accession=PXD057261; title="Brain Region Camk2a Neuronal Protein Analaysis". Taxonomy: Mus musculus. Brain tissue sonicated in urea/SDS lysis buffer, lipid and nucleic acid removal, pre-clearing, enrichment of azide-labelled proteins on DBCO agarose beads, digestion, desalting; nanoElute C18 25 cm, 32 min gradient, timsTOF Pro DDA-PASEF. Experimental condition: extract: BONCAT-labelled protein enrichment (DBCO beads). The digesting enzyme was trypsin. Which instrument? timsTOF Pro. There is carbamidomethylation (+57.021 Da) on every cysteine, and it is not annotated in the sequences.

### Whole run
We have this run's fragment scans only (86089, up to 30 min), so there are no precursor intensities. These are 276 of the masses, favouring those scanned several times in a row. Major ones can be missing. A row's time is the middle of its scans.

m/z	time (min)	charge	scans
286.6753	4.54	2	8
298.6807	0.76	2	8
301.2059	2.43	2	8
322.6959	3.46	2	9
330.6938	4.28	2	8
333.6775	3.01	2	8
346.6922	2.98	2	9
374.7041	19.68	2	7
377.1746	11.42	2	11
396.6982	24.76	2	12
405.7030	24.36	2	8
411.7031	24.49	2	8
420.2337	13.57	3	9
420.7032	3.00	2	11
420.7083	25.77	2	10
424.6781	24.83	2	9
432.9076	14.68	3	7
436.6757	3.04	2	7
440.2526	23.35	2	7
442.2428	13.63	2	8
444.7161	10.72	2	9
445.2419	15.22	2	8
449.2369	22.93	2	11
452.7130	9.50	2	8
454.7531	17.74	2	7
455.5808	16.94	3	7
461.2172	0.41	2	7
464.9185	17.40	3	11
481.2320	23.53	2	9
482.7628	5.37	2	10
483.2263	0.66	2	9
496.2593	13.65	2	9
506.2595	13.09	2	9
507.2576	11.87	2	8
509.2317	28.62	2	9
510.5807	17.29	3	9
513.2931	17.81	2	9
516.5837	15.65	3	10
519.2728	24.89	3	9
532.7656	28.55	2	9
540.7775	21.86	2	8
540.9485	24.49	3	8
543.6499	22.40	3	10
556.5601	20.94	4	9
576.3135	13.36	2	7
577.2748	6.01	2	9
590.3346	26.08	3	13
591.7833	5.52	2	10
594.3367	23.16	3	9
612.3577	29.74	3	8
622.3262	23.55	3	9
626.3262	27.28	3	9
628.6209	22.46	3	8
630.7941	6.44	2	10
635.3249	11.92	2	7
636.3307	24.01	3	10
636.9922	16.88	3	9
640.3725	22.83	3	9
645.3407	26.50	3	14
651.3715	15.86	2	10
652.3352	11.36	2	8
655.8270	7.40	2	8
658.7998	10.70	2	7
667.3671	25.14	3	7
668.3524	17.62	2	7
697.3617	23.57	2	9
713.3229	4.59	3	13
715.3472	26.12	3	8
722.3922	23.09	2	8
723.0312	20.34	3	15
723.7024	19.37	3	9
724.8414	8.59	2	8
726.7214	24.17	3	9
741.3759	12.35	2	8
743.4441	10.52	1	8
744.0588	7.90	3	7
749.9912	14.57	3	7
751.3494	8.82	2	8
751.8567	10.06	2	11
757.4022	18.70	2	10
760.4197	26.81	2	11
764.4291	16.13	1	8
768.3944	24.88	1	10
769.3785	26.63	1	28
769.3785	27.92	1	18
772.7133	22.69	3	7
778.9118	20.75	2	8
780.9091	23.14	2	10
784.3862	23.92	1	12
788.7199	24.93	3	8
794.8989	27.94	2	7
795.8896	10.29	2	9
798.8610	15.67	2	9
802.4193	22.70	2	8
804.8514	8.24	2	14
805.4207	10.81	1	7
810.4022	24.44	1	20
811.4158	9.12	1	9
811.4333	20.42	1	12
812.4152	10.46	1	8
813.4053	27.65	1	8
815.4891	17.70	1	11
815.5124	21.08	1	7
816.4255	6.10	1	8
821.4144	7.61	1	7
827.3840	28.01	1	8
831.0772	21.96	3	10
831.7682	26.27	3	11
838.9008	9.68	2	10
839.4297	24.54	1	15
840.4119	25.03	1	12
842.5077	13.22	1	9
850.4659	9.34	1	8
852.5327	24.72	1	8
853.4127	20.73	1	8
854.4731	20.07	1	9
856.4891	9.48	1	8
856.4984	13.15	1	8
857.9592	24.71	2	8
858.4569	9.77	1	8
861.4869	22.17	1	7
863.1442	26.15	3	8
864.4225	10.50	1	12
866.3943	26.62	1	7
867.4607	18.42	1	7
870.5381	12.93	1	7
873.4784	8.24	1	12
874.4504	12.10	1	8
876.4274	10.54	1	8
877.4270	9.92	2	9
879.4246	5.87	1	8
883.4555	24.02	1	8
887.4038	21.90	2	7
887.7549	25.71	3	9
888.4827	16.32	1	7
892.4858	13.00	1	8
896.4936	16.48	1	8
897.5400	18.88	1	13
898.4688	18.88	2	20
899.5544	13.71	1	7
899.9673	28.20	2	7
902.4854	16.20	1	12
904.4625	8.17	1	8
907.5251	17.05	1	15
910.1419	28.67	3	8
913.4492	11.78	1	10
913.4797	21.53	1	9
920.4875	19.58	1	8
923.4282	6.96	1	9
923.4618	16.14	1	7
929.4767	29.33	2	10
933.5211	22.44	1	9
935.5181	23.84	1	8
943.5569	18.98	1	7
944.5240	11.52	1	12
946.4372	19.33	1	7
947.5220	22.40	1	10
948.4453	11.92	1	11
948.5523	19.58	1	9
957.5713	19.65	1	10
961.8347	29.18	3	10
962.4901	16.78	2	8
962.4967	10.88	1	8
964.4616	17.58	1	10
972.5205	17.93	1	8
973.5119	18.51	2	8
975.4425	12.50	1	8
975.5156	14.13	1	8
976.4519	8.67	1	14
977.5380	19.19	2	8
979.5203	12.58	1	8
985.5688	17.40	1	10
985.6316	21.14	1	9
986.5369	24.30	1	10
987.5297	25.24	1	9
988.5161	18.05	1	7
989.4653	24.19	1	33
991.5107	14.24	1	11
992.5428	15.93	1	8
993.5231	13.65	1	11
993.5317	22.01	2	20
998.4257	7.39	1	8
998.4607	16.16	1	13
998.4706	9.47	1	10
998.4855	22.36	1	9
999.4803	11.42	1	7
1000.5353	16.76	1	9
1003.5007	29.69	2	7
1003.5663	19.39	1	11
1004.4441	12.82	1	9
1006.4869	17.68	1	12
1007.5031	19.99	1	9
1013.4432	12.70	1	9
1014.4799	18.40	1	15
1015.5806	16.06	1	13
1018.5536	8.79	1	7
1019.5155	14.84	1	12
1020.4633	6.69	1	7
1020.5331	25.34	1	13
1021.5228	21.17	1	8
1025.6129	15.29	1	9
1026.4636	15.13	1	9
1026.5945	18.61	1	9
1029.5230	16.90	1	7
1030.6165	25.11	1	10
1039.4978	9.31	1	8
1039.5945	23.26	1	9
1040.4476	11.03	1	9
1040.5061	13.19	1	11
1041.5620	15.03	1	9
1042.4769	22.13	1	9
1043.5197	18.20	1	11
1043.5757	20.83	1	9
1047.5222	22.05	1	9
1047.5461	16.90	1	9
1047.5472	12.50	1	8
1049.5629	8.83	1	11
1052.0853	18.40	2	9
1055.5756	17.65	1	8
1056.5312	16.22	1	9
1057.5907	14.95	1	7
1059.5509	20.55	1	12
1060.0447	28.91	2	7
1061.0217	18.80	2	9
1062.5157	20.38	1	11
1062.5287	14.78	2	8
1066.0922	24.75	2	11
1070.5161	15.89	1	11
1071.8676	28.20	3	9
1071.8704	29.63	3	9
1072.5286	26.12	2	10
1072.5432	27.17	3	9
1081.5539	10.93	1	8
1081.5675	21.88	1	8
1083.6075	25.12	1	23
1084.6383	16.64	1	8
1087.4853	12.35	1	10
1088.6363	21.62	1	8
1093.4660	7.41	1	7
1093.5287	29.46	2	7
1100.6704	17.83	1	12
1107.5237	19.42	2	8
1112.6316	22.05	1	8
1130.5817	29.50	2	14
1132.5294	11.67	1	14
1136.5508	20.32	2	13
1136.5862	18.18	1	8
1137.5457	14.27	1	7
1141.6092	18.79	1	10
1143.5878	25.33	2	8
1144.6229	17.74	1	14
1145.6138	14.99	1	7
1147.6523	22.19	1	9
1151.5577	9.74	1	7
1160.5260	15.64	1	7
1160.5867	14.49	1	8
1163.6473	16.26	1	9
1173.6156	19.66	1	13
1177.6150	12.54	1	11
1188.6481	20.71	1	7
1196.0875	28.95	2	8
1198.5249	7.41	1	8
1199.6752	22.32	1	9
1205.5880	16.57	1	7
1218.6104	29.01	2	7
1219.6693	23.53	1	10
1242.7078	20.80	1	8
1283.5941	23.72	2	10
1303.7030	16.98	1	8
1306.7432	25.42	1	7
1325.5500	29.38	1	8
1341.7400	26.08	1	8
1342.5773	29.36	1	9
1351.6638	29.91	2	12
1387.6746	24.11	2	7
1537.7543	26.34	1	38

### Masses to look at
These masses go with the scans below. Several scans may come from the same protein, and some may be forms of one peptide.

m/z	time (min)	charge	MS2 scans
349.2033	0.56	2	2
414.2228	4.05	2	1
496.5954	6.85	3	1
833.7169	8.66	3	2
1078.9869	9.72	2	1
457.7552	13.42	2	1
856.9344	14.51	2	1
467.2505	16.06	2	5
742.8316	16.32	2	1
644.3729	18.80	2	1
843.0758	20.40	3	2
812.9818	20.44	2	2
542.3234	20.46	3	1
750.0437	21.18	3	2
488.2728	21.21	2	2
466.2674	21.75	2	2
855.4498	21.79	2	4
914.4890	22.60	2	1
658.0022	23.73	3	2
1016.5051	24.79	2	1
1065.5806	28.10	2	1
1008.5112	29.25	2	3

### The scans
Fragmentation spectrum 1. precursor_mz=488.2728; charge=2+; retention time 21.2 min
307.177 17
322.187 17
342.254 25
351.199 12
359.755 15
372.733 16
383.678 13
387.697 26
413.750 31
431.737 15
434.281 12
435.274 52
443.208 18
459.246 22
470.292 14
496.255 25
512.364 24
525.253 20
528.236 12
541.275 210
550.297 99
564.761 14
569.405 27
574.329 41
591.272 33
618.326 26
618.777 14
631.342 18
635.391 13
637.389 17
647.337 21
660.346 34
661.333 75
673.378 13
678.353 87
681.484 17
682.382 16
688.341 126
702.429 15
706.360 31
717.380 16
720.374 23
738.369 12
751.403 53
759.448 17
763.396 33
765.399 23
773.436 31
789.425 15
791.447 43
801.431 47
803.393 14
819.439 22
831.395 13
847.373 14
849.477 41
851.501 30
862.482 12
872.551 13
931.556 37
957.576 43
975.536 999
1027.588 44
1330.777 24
Peak assignments: {"y3 +FLR": 435.27, "y4 +D": 550.30, "y5 +Q": 678.35, "y6 +L": 791.45, "b4": 541.28, "b5 +F": 688.34, "b6 +L": 801.43, "y5-18": 660.35, "y5-17": 661.33, "y6-18": 773.44, "prec": 975.54}
Putative peptide: [+27.9949]-RLQDFLR
P(correct): 80%
Protein: Spectrin beta chain (Sptbn2, Q68FG2), if the peptide is right

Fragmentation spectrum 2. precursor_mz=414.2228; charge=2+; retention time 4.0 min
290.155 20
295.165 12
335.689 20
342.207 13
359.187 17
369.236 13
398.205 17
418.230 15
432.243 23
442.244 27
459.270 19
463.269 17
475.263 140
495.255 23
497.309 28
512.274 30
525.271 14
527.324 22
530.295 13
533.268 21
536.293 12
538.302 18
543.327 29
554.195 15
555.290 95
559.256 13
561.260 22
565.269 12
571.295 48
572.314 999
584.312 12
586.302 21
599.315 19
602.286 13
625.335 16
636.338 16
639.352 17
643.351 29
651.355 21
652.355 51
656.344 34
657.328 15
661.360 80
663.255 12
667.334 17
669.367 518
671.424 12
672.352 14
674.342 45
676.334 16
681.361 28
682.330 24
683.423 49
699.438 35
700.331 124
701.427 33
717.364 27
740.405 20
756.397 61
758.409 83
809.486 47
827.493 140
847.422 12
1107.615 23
Peak assignments: {"y4": 475.26, "y5 +P": 572.31, "y6 +P": 669.37, "y7 +S": 756.40, "b6": 538.30, "y5-17": 555.29, "y6-18": 651.36, "internal-PGKD": 398.21, "internal-PPGKD": 495.26}
Putative peptide: ASPPGKDR
P(correct): 99%
Protein: Spectrin beta chain (Sptbn2, Q68FG2)

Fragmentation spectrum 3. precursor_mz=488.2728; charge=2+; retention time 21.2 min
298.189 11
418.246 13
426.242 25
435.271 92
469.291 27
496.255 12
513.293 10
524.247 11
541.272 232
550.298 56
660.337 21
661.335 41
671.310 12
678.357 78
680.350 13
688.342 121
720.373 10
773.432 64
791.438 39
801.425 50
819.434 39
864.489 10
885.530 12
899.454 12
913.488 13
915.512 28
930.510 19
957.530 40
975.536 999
Peak assignments: {"y3 +FLR": 435.27, "y4 +D": 550.30, "y5 +Q": 678.36, "y6 +L": 791.44, "b2 +[+27.9949]-RL": 298.19, "b3 +Q": 426.24, "b4 +D": 541.27, "b5 +F": 688.34, "b6 +L": 801.43, "y3-17": 418.25, "y5-17": 661.34, "y6-18": 773.43, "b4-17": 524.25, "b5-17": 671.31, "prec": 975.54}
Putative peptide: [+27.9949]-RLQDFLR
P(correct): 80%
Protein: Spectrin beta chain (Sptbn2, Q68FG2), if the peptide is right

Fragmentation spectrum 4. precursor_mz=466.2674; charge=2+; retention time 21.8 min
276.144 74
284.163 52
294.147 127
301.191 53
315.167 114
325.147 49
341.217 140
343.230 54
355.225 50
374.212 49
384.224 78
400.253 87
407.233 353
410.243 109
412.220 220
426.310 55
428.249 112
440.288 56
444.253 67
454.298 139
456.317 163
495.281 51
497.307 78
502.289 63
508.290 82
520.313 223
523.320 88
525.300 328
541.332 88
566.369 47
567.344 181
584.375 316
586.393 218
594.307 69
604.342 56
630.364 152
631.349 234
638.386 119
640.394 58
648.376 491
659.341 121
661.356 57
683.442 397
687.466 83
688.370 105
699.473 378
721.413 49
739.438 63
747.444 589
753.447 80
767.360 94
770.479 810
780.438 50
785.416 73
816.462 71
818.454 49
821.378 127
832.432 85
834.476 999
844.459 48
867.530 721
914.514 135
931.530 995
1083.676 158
Peak assignments: {"y2 +M[+15.9949]K": 294.15, "y3 +L": 407.23, "y4 +L": 520.31, "y5 +Q": 648.38, "y6 +V": 747.44, "y7 +S": 834.48, "b3 +PSV": 284.16, "b4 +Q": 412.22, "b5 +L": 525.30, "b6 +L": 638.39, "b7 +M[+15.9949]": 785.42, "y4-64": 456.32, "y5-64": 584.38, "y5-17": 631.35, "y6-64": 683.44, "y7-64": 770.48, "y7-18": 816.46, "a4": 384.22, "a5": 497.31, "prec": 931.53, "internal-SVQ": 315.17, "internal-VQL": 341.22, "internal-LLM[+15.9949]": 374.21, "internal-SVQL": 428.25}
Putative peptide: PSVQLLM[+15.9949]K
P(correct): 99%
Protein: Spectrin beta chain (Sptbn2, Q68FG2)

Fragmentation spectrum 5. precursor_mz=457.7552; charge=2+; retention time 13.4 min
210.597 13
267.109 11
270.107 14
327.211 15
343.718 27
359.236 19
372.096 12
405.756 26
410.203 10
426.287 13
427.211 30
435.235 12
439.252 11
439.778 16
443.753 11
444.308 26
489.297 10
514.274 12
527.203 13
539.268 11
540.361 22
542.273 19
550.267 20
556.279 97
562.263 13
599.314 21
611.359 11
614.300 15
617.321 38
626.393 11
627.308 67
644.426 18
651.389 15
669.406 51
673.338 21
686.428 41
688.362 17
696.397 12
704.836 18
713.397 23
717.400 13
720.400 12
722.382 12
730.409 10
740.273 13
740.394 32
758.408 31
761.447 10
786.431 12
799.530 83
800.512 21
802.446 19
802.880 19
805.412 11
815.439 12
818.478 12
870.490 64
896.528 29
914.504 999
Peak assignments: {"y3 +ALR": 359.24, "y5 +EE": 617.32, "y6 +L": 730.41, "b4": 556.28, "b5 +A": 627.31, "b6 +L": 740.39, "y5-18": 599.31, "y6-17": 713.40, "b3-17": 410.20, "b6-18": 722.38, "prec": 914.50}
Putative peptide: [+27.9949]-RLEEALR
P(correct): 30%
Protein: Spectrin beta chain (Sptbn2, Q68FG2), if the peptide is right

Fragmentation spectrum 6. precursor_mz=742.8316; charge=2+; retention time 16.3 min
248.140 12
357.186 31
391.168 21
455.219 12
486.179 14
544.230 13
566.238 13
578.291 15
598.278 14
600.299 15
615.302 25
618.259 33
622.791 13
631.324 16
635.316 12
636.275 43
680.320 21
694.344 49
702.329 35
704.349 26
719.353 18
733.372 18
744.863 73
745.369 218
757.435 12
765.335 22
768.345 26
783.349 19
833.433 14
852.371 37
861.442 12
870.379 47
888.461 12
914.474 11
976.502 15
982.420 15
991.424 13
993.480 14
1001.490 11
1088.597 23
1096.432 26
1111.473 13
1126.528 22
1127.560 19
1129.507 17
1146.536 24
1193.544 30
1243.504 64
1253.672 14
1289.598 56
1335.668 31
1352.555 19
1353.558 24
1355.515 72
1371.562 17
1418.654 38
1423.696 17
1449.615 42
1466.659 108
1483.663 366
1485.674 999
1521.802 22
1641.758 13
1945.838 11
Peak assignments: {"y5": 636.28, "y6 +F": 783.35, "y7 +S": 870.38, "y9 +N[-17.0265]E": 1096.43, "y10 +F": 1243.50, "y11 +Q": 1371.56, "y5-18": 618.26, "y6-18": 765.34, "y7-18": 852.37, "y11-18": 1353.56}
Putative peptide: IQFN[-17.0265]ESFAEM[+15.9949]NR
P(correct): 35%
Protein: Cytochrome c oxidase subunit 4 isoform 1, mitochondrial (Cox4i1, P19783), if the peptide is right

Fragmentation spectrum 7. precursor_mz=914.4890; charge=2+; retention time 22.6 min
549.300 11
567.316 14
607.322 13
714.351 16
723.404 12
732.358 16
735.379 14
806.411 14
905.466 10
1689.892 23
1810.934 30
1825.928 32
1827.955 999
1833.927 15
Peak assignments: {"y6": 723.40, "b5": 607.32, "b6 +Q": 735.38, "b7 +A": 806.41, "prec-18^2": 905.47, "prec": 1827.96}
Putative peptide: HQVLEQALADYAQTIK
P(correct): 90%
Protein: Spectrin beta chain (Sptbn2, Q68FG2)

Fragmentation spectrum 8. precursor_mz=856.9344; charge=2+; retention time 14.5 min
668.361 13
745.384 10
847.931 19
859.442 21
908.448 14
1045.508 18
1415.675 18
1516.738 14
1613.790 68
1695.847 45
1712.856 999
Peak assignments: {"y6": 745.38, "y7 +Y": 908.45, "y8 +H": 1045.51, "y12": 1516.74, "y13 +P": 1613.79, "b6": 668.36, "prec-18^2": 847.93, "prec": 1712.86}
Putative peptide: VPTLEQHYEELQAR
P(correct): 90%
Protein: Spectrin beta chain (Sptbn2, Q68FG2)

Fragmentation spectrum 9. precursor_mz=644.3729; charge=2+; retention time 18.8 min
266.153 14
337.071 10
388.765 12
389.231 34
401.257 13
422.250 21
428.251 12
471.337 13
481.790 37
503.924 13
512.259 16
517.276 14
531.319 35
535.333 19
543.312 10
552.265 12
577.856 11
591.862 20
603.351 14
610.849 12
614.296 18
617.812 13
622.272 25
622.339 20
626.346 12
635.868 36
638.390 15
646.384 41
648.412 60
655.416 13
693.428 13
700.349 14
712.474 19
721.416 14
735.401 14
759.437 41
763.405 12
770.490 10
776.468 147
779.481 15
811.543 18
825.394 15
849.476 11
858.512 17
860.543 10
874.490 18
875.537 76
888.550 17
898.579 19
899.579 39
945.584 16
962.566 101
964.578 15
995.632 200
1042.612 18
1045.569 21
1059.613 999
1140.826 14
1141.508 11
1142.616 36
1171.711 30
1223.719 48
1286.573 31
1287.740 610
Peak assignments: {"y3 +M[+15.9949]KK": 422.25, "y4 +L": 535.33, "y5 +L": 648.41, "y6 +Q": 776.47, "y7 +V": 875.54, "y8 +S": 962.57, "y8^2": 481.79, "y9 +P": 1059.61, "y6-64": 712.47, "y6-17": 759.44, "y7-64": 811.54, "y7-17": 858.51, "y9-17": 1042.61, "y10-18^2": 577.86, "b7-18": 735.40, "b8-17": 849.48, "prec-17^2": 635.87, "prec": 1287.74, "internal-SVQL": 428.25, "internal-PSVQLL": 638.39}
Putative peptide: DLPSVQLLM[+15.9949]KK
P(correct): 99%
Protein: Spectrin beta chain (Sptbn2, Q68FG2)

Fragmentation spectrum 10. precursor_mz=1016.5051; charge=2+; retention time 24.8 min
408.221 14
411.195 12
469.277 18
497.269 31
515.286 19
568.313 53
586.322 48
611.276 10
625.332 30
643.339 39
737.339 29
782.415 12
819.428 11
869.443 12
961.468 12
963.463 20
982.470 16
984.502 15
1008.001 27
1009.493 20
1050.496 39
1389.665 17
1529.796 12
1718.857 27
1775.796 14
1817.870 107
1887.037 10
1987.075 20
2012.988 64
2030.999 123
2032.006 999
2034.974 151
Peak assignments: {"y5": 737.34, "y8 +AEL": 1050.50, "y11 +PEL": 1389.67, "y17": 1817.87, "b6": 515.29, "b7 +A": 586.32, "b8 +G": 643.34, "b10 +PE": 869.44, "b6-18": 497.27, "b7-18": 568.31, "b8-18": 625.33, "prec-17^2": 1008.00, "prec": 2032.01}
Putative peptide: TLGTAAAGPELAELQEM[+15.9949]WK
P(correct): 90%
Protein: Spectrin beta chain (Sptbn2, Q68FG2)

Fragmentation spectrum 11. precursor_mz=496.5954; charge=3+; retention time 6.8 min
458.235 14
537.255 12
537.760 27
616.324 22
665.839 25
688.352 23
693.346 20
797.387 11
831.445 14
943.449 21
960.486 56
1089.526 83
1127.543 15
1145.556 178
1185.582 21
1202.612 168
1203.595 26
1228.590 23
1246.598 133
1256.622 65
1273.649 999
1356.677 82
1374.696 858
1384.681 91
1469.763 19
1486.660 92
Peak assignments: {"y6": 831.45, "y7 +E": 960.49, "y8 +E": 1089.53, "y9 +L": 1202.61, "y10 +A": 1273.65, "y11 +T": 1374.70, "b10": 1185.58, "y10-17": 1256.62, "y11-18": 1356.68}
Putative peptide: LTALEERENERK
P(correct): 99%
Protein: Spectrin beta chain (Sptbn2, Q68FG2)

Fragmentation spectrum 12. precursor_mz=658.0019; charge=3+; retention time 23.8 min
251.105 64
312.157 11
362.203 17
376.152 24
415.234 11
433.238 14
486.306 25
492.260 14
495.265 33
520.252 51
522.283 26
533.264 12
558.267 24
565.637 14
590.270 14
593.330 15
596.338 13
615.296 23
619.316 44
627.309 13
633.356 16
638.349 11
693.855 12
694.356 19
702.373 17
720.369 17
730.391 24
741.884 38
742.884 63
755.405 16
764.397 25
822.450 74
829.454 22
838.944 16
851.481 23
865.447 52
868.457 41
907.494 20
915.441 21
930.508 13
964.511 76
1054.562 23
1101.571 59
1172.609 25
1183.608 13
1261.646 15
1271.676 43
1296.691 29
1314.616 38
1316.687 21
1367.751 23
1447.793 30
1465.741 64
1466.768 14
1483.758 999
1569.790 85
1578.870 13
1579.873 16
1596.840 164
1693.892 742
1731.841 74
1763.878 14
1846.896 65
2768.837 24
Peak assignments: {"y3 +SQK": 362.20, "y4 +A": 433.24, "y6 +LS": 633.36, "y7 +M": 764.40, "y8 +T": 865.45, "y9 +V": 964.51, "y10 +H": 1101.57, "y11 +A": 1172.61, "y12 +V": 1271.68, "y13^2 +D": 693.86, "y14 +P": 1483.76, "y15 +L": 1596.84, "y16 +P": 1693.89, "b3 +DYP": 376.15, "y4-18": 415.23, "y14-18": 1465.74, "y16-17^2": 838.94, "a2": 251.11, "internal-PDV": 312.16, "internal-PDVAH": 520.25, "internal-PLPDVA": 593.33, "internal-PDVAHV": 619.32, "y13^2+i": 694.36}
Putative peptide: DYPLPDVAHVTMLSASQK
P(correct): 99%
Protein: Cytochrome c oxidase subunit 4 isoform 1, mitochondrial (Cox4i1, P19783)

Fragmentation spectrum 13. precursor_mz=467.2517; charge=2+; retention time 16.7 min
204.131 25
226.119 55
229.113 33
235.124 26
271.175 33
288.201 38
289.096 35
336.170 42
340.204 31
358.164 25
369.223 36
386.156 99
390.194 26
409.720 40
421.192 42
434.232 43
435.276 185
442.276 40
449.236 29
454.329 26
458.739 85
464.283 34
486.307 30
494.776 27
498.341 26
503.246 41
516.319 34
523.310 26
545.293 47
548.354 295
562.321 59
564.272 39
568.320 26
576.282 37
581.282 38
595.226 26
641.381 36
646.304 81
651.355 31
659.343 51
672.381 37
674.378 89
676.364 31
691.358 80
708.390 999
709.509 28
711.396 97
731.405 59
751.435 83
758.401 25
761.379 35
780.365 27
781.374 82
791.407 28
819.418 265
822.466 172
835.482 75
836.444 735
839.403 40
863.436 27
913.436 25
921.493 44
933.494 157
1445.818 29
Peak assignments: {"y2 +LR": 288.20, "y3 +F": 435.28, "y4 +L": 548.35, "y5 +C": 708.39, "y6 +Q": 836.44, "b2 +PQ": 226.12, "b3 +C": 386.16, "b5 +LF": 646.30, "y2-17": 271.18, "y5-17": 691.36, "y6-17": 819.42, "prec-17^2": 458.74, "prec": 933.49, "internal-QC": 289.10, "internal-CLF": 421.19}
Putative peptide: PQCLFLR
P(correct): 99%
Protein: Spectrin beta chain (Sptbn2, Q68FG2)

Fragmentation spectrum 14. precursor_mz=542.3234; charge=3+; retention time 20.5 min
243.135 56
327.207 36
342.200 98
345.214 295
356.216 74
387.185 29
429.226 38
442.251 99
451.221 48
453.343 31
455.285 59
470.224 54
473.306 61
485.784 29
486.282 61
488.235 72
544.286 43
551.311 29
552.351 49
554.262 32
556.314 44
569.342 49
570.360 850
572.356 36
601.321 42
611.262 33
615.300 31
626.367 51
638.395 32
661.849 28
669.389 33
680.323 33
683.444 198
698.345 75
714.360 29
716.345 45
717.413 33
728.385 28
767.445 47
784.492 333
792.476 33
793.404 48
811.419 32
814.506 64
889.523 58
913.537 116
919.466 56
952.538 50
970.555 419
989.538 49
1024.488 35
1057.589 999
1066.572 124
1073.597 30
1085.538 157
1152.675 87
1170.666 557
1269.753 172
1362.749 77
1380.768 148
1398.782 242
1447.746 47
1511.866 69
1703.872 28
Peak assignments: {"y3 +PTK": 345.21, "y4 +K": 473.31, "y5 +P": 570.36, "y6 +L": 683.44, "y7 +T": 784.49, "y8 +E": 913.54, "y9 +G": 970.56, "y9^2": 485.78, "y10 +S": 1057.59, "y11 +L": 1170.67, "y12 +V": 1269.75, "y13 +E": 1398.78, "y14 +L": 1511.87, "b3 +LLE": 356.22, "b4 +V": 455.29, "y3-18": 327.21, "y5-18": 552.35, "y9-18": 952.54, "y12-18^2": 626.37, "y13-18": 1380.77, "internal-LE": 243.14, "internal-LEV": 342.20, "internal-LSGE": 387.19}
Putative peptide: LLEVLSGETLPKPTK
P(correct): 99%
Protein: Spectrin beta chain (Sptbn2, Q68FG2)

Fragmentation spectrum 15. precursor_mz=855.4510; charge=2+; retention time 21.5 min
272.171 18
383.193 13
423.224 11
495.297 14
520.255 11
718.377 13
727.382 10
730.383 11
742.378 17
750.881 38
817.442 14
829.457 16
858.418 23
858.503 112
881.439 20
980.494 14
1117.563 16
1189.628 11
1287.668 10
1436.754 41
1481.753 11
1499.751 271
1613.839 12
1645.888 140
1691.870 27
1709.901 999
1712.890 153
Peak assignments: {"y8": 881.44, "y9 +V": 980.49, "y10 +H": 1117.56, "y12 +VA": 1287.67, "y14 +PD": 1499.75, "b4": 423.22, "b7 +VAH": 730.38, "b8 +V": 829.46, "b14^2": 718.38, "y8-64": 817.44, "y14-18": 1481.75}
Putative peptide: PLPDVAHVTM[+15.9949]LSASQK
P(correct): 90%
Protein: Cytochrome c oxidase subunit 4 isoform 1, mitochondrial (Cox4i1, P19783)

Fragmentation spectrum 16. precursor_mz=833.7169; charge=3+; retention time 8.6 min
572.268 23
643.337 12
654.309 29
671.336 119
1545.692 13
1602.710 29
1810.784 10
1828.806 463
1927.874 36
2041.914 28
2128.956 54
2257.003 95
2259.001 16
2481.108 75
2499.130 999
Peak assignments: {"y16": 1545.69, "y17 +G": 1602.71, "y20 +VPE": 1927.87, "y21 +N": 2041.91, "y22 +S": 2128.96, "y23 +Q": 2257.00, "b5": 572.27, "b6 +V": 671.34, "b6-17": 654.31, "b19-18": 1810.78, "a6": 643.34, "prec": 2499.13}
Putative peptide: LEQSNVPEGPGSGTGDESSGPRGER
P(correct): 90%
Protein: Spectrin beta chain (Sptbn2, Q68FG2)

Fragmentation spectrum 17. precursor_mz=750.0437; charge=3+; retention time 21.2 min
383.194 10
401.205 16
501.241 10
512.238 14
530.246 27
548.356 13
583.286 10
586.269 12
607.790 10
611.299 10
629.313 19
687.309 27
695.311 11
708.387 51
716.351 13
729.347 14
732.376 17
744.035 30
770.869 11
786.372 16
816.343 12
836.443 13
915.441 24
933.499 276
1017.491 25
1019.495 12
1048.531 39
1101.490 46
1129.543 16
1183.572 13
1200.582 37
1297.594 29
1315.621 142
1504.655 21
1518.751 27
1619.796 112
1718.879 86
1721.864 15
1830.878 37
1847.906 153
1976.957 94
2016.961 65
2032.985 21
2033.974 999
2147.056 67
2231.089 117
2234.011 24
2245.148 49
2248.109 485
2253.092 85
Against scan 13, the neutral mass is about 1314.62 Da heavier. Recurring here: that scan's y4, y5 and y6.
Peak assignments: {"y4": 548.36, "y5 +C": 708.39, "y6 +Q": 836.44, "y7 +P": 933.50, "y8 +D": 1048.53, "y12": 1518.75, "y13 +T": 1619.80, "y14 +V": 1718.88, "y15 +E": 1847.91, "y16 +E": 1976.96, "y17 +G": 2033.97, "y17^2": 1017.49, "y18 +L": 2147.06, "b4": 401.21, "b5 +E": 530.25, "b6 +V": 629.31, "b9^2 +TRD": 501.24, "b10 +Q": 1129.54, "b11 +A": 1200.58, "b12 +D": 1315.62, "b14^2 +PQ": 770.87, "y15-17": 1830.88, "y15-18^2": 915.44, "y17-17": 2016.96, "b4-18": 383.19, "b5-18": 512.24, "b6-18": 611.30, "b11-17": 1183.57, "b12-18": 1297.59, "prec-18^3": 744.04, "prec": 2248.11}
Putative peptide: TLGEEVTRDQADPQCLFLR
P(correct): 99%
Protein: Spectrin beta chain (Sptbn2, Q68FG2)

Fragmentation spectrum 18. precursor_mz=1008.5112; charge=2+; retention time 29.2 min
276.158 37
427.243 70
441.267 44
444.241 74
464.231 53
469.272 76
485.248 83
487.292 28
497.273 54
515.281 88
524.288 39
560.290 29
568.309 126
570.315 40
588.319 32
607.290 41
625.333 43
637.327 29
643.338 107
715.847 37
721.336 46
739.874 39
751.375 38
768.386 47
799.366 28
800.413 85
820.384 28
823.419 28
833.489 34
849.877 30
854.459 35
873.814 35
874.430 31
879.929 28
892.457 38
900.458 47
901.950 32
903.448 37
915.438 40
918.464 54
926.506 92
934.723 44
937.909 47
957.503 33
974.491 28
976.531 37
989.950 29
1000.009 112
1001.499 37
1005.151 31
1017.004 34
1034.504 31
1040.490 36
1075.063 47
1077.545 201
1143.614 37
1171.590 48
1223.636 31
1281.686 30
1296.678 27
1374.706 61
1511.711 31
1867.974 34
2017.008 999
Against scan 10, this peptide measures about 15.99 Da lighter. Recurring here: scan 10's b6 and b8. Moved by the same mass: scan 10's y5 to 721.34, y8 to 1034.50.
Peak assignments: {"y3 +MWK": 464.23, "y5 +QE": 721.34, "y8 +AEL": 1034.50, "y12^2": 715.85, "y13^2 +A": 751.38, "b5": 444.24, "b6 +A": 515.28, "b8 +AG": 643.34, "b6-18": 497.27, "b7-18": 568.31, "b8-18": 625.33, "prec-17^2": 1000.01}
Putative peptide: TLGTAAAGPELAELQEMWK
P(correct): 90%
Protein: Spectrin beta chain (Sptbn2, Q68FG2)

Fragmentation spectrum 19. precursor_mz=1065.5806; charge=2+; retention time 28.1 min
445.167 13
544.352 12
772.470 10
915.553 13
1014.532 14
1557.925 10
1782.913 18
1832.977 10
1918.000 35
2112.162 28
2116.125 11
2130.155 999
Peak assignments: {"y5": 544.35, "y7 +VE": 772.47, "y18": 1918.00, "prec": 2130.16}
Putative peptide: LVSQDNFGLELAAVEAAVRK
P(correct): 60%
Protein: Spectrin beta chain (Sptbn2, Q68FG2), if the peptide is right

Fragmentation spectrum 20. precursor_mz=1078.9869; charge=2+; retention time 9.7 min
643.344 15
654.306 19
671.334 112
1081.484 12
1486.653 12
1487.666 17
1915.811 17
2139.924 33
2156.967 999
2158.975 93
Peak assignments: {"y16": 1486.65, "b6": 671.33, "b6-17": 654.31, "a6": 643.34, "prec": 2156.97, "y16+i": 1487.67}
Putative peptide: LEQSNVPEGPGSGTGDESSGPR
P(correct): 60%
Protein: Spectrin beta chain (Sptbn2, Q68FG2), if the peptide is right

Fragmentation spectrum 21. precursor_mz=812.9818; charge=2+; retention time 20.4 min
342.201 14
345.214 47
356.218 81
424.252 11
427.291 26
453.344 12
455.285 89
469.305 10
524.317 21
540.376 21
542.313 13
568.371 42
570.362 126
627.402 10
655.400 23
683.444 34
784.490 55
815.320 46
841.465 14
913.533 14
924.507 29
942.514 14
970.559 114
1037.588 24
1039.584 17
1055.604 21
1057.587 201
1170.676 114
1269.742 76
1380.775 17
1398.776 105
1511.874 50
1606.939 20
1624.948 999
The same neutral mass as scan 14, at another charge and at about the same time. Recurring here: scan 14's y7, y8, y9, y10, y11, y12, y13 and y14.
Peak assignments: {"y3 +PTK": 345.21, "y5 +PK": 570.36, "y6 +L": 683.44, "y7 +T": 784.49, "y8 +E": 913.53, "y9 +G": 970.56, "y10 +S": 1057.59, "y11 +L": 1170.68, "y12 +V": 1269.74, "y13 +E": 1398.78, "y14 +L": 1511.87, "b3 +LLE": 356.22, "b4 +V": 455.29, "b5 +L": 568.37, "b6 +S": 655.40, "b8 +GE": 841.47, "b9 +T": 942.51, "b10 +L": 1055.60, "y10-18": 1039.58, "y13-18": 1380.78, "b9-18": 924.51, "b10-18": 1037.59, "a4": 427.29, "a5": 540.38, "prec": 1624.95, "internal-LEV": 342.20, "internal-PKPT": 424.25}
Putative peptide: LLEVLSGETLPKPTK
P(correct): 99%
Protein: Spectrin beta chain (Sptbn2, Q68FG2)

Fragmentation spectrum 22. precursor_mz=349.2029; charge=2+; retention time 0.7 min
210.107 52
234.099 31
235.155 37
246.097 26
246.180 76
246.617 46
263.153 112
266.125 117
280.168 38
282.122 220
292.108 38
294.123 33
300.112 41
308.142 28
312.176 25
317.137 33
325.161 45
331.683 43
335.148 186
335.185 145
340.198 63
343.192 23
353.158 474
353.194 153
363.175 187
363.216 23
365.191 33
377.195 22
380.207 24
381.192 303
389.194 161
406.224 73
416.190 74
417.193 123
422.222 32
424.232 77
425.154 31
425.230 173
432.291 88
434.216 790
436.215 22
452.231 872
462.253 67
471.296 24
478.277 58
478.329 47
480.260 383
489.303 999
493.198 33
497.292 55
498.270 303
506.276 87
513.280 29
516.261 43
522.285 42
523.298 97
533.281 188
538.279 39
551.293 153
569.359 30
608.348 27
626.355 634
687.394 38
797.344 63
Peak assignments: {"y2 +VK": 246.18, "y5 +GSV": 489.30, "y6 +H": 626.36, "b3 +AHG": 266.13, "b4 +S": 353.16, "b5 +V": 452.23, "b6 +V": 551.29, "y5-18": 471.30, "y6-18": 608.35, "b4-18": 335.15, "b5-18": 434.22, "b6-18": 533.28, "a4": 325.16, "a5": 424.23, "a6": 523.30, "prec-18^2": 340.20, "internal-HGS": 282.12}
Putative peptide: AHGSVVK
P(correct): 98%
Protein: Cytochrome c oxidase subunit 4 isoform 1, mitochondrial (Cox4i1, P19783)

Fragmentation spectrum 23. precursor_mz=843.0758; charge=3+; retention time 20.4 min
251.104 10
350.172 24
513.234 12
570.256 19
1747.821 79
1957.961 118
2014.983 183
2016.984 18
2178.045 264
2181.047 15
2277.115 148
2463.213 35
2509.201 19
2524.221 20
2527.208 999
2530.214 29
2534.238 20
Peak assignments: {"y14": 1747.82, "y16 +PI": 1957.96, "y17 +G": 2014.98, "y18 +Y": 2178.05, "y19 +V": 2277.12, "b2 +SY": 251.10, "b3 +V": 350.17, "b4 +Y": 513.23, "b5 +G": 570.26, "prec": 2527.21}
Putative peptide: SYVYGPIPHTFDRDWVAM[+15.9949]QTK
P(correct): 90%
Protein: Cytochrome c oxidase subunit 4 isoform 1, mitochondrial (Cox4i1, P19783)

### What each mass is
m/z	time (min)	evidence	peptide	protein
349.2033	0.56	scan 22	AHGSVVK	Cox4i1
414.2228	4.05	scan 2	ASPPGKDR	Sptbn2
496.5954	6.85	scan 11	LTALEERENERK	Sptbn2
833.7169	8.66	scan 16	LEQSNVPEGPGSGTGDESSGPRGER	Sptbn2
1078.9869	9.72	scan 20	LEQSNVPEGPGSGTGDESSGPR (uncertain)	Sptbn2, if the peptide is right
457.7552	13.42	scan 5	[+27.9949]-RLEEALR (only a guess)	Sptbn2, if the peptide is right
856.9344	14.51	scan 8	VPTLEQHYEELQAR	Sptbn2
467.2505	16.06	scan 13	PQCLFLR	Sptbn2
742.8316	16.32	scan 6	IQFN[-17.0265]ESFAEM[+15.9949]NR (only a guess)	Cox4i1, if the peptide is right
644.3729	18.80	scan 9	DLPSVQLLM[+15.9949]KK	Sptbn2
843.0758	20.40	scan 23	SYVYGPIPHTFDRDWVAM[+15.9949]QTK	Cox4i1
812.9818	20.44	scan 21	LLEVLSGETLPKPTK	Sptbn2
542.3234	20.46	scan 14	LLEVLSGETLPKPTK	Sptbn2
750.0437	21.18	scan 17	TLGEEVTRDQADPQCLFLR	Sptbn2
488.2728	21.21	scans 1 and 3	[+27.9949]-RLQDFLR (uncertain)	Sptbn2, if the peptide is right
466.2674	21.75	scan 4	PSVQLLM[+15.9949]K	Sptbn2
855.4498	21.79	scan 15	PLPDVAHVTM[+15.9949]LSASQK	Cox4i1
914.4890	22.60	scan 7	HQVLEQALADYAQTIK	Sptbn2
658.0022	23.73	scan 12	DYPLPDVAHVTMLSASQK	Cox4i1
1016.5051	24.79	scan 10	TLGTAAAGPELAELQEM[+15.9949]WK	Sptbn2
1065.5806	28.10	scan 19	LVSQDNFGLELAAVEAAVRK (uncertain)	Sptbn2, if the peptide is right
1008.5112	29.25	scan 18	TLGTAAAGPELAELQEMWK	Sptbn2

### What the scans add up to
- Scans 2, 4, 7, 8, 9, 10, 11, 13, 14, 16, 17, 18 and 21: 11 peptides of Spectrin beta chain (Sptbn2, Q68FG2). These scans cover residues 94-108, 827-840, 921-928, 1126-1144, 1519-1529, 1553-1571, 1630-1645, 2075-2086 and 2158-2182 of its 2388 residues. Scans 1, 3, 5, 19 and 20 may belong here too.
- Scans 12, 15, 22 and 23: 4 peptides of Cytochrome c oxidase subunit 4 isoform 1, mitochondrial (Cox4i1, P19783). These scans cover residues 23-29, 43-60 and 123-143 of its 169 residues. Scan 6 may belong here too.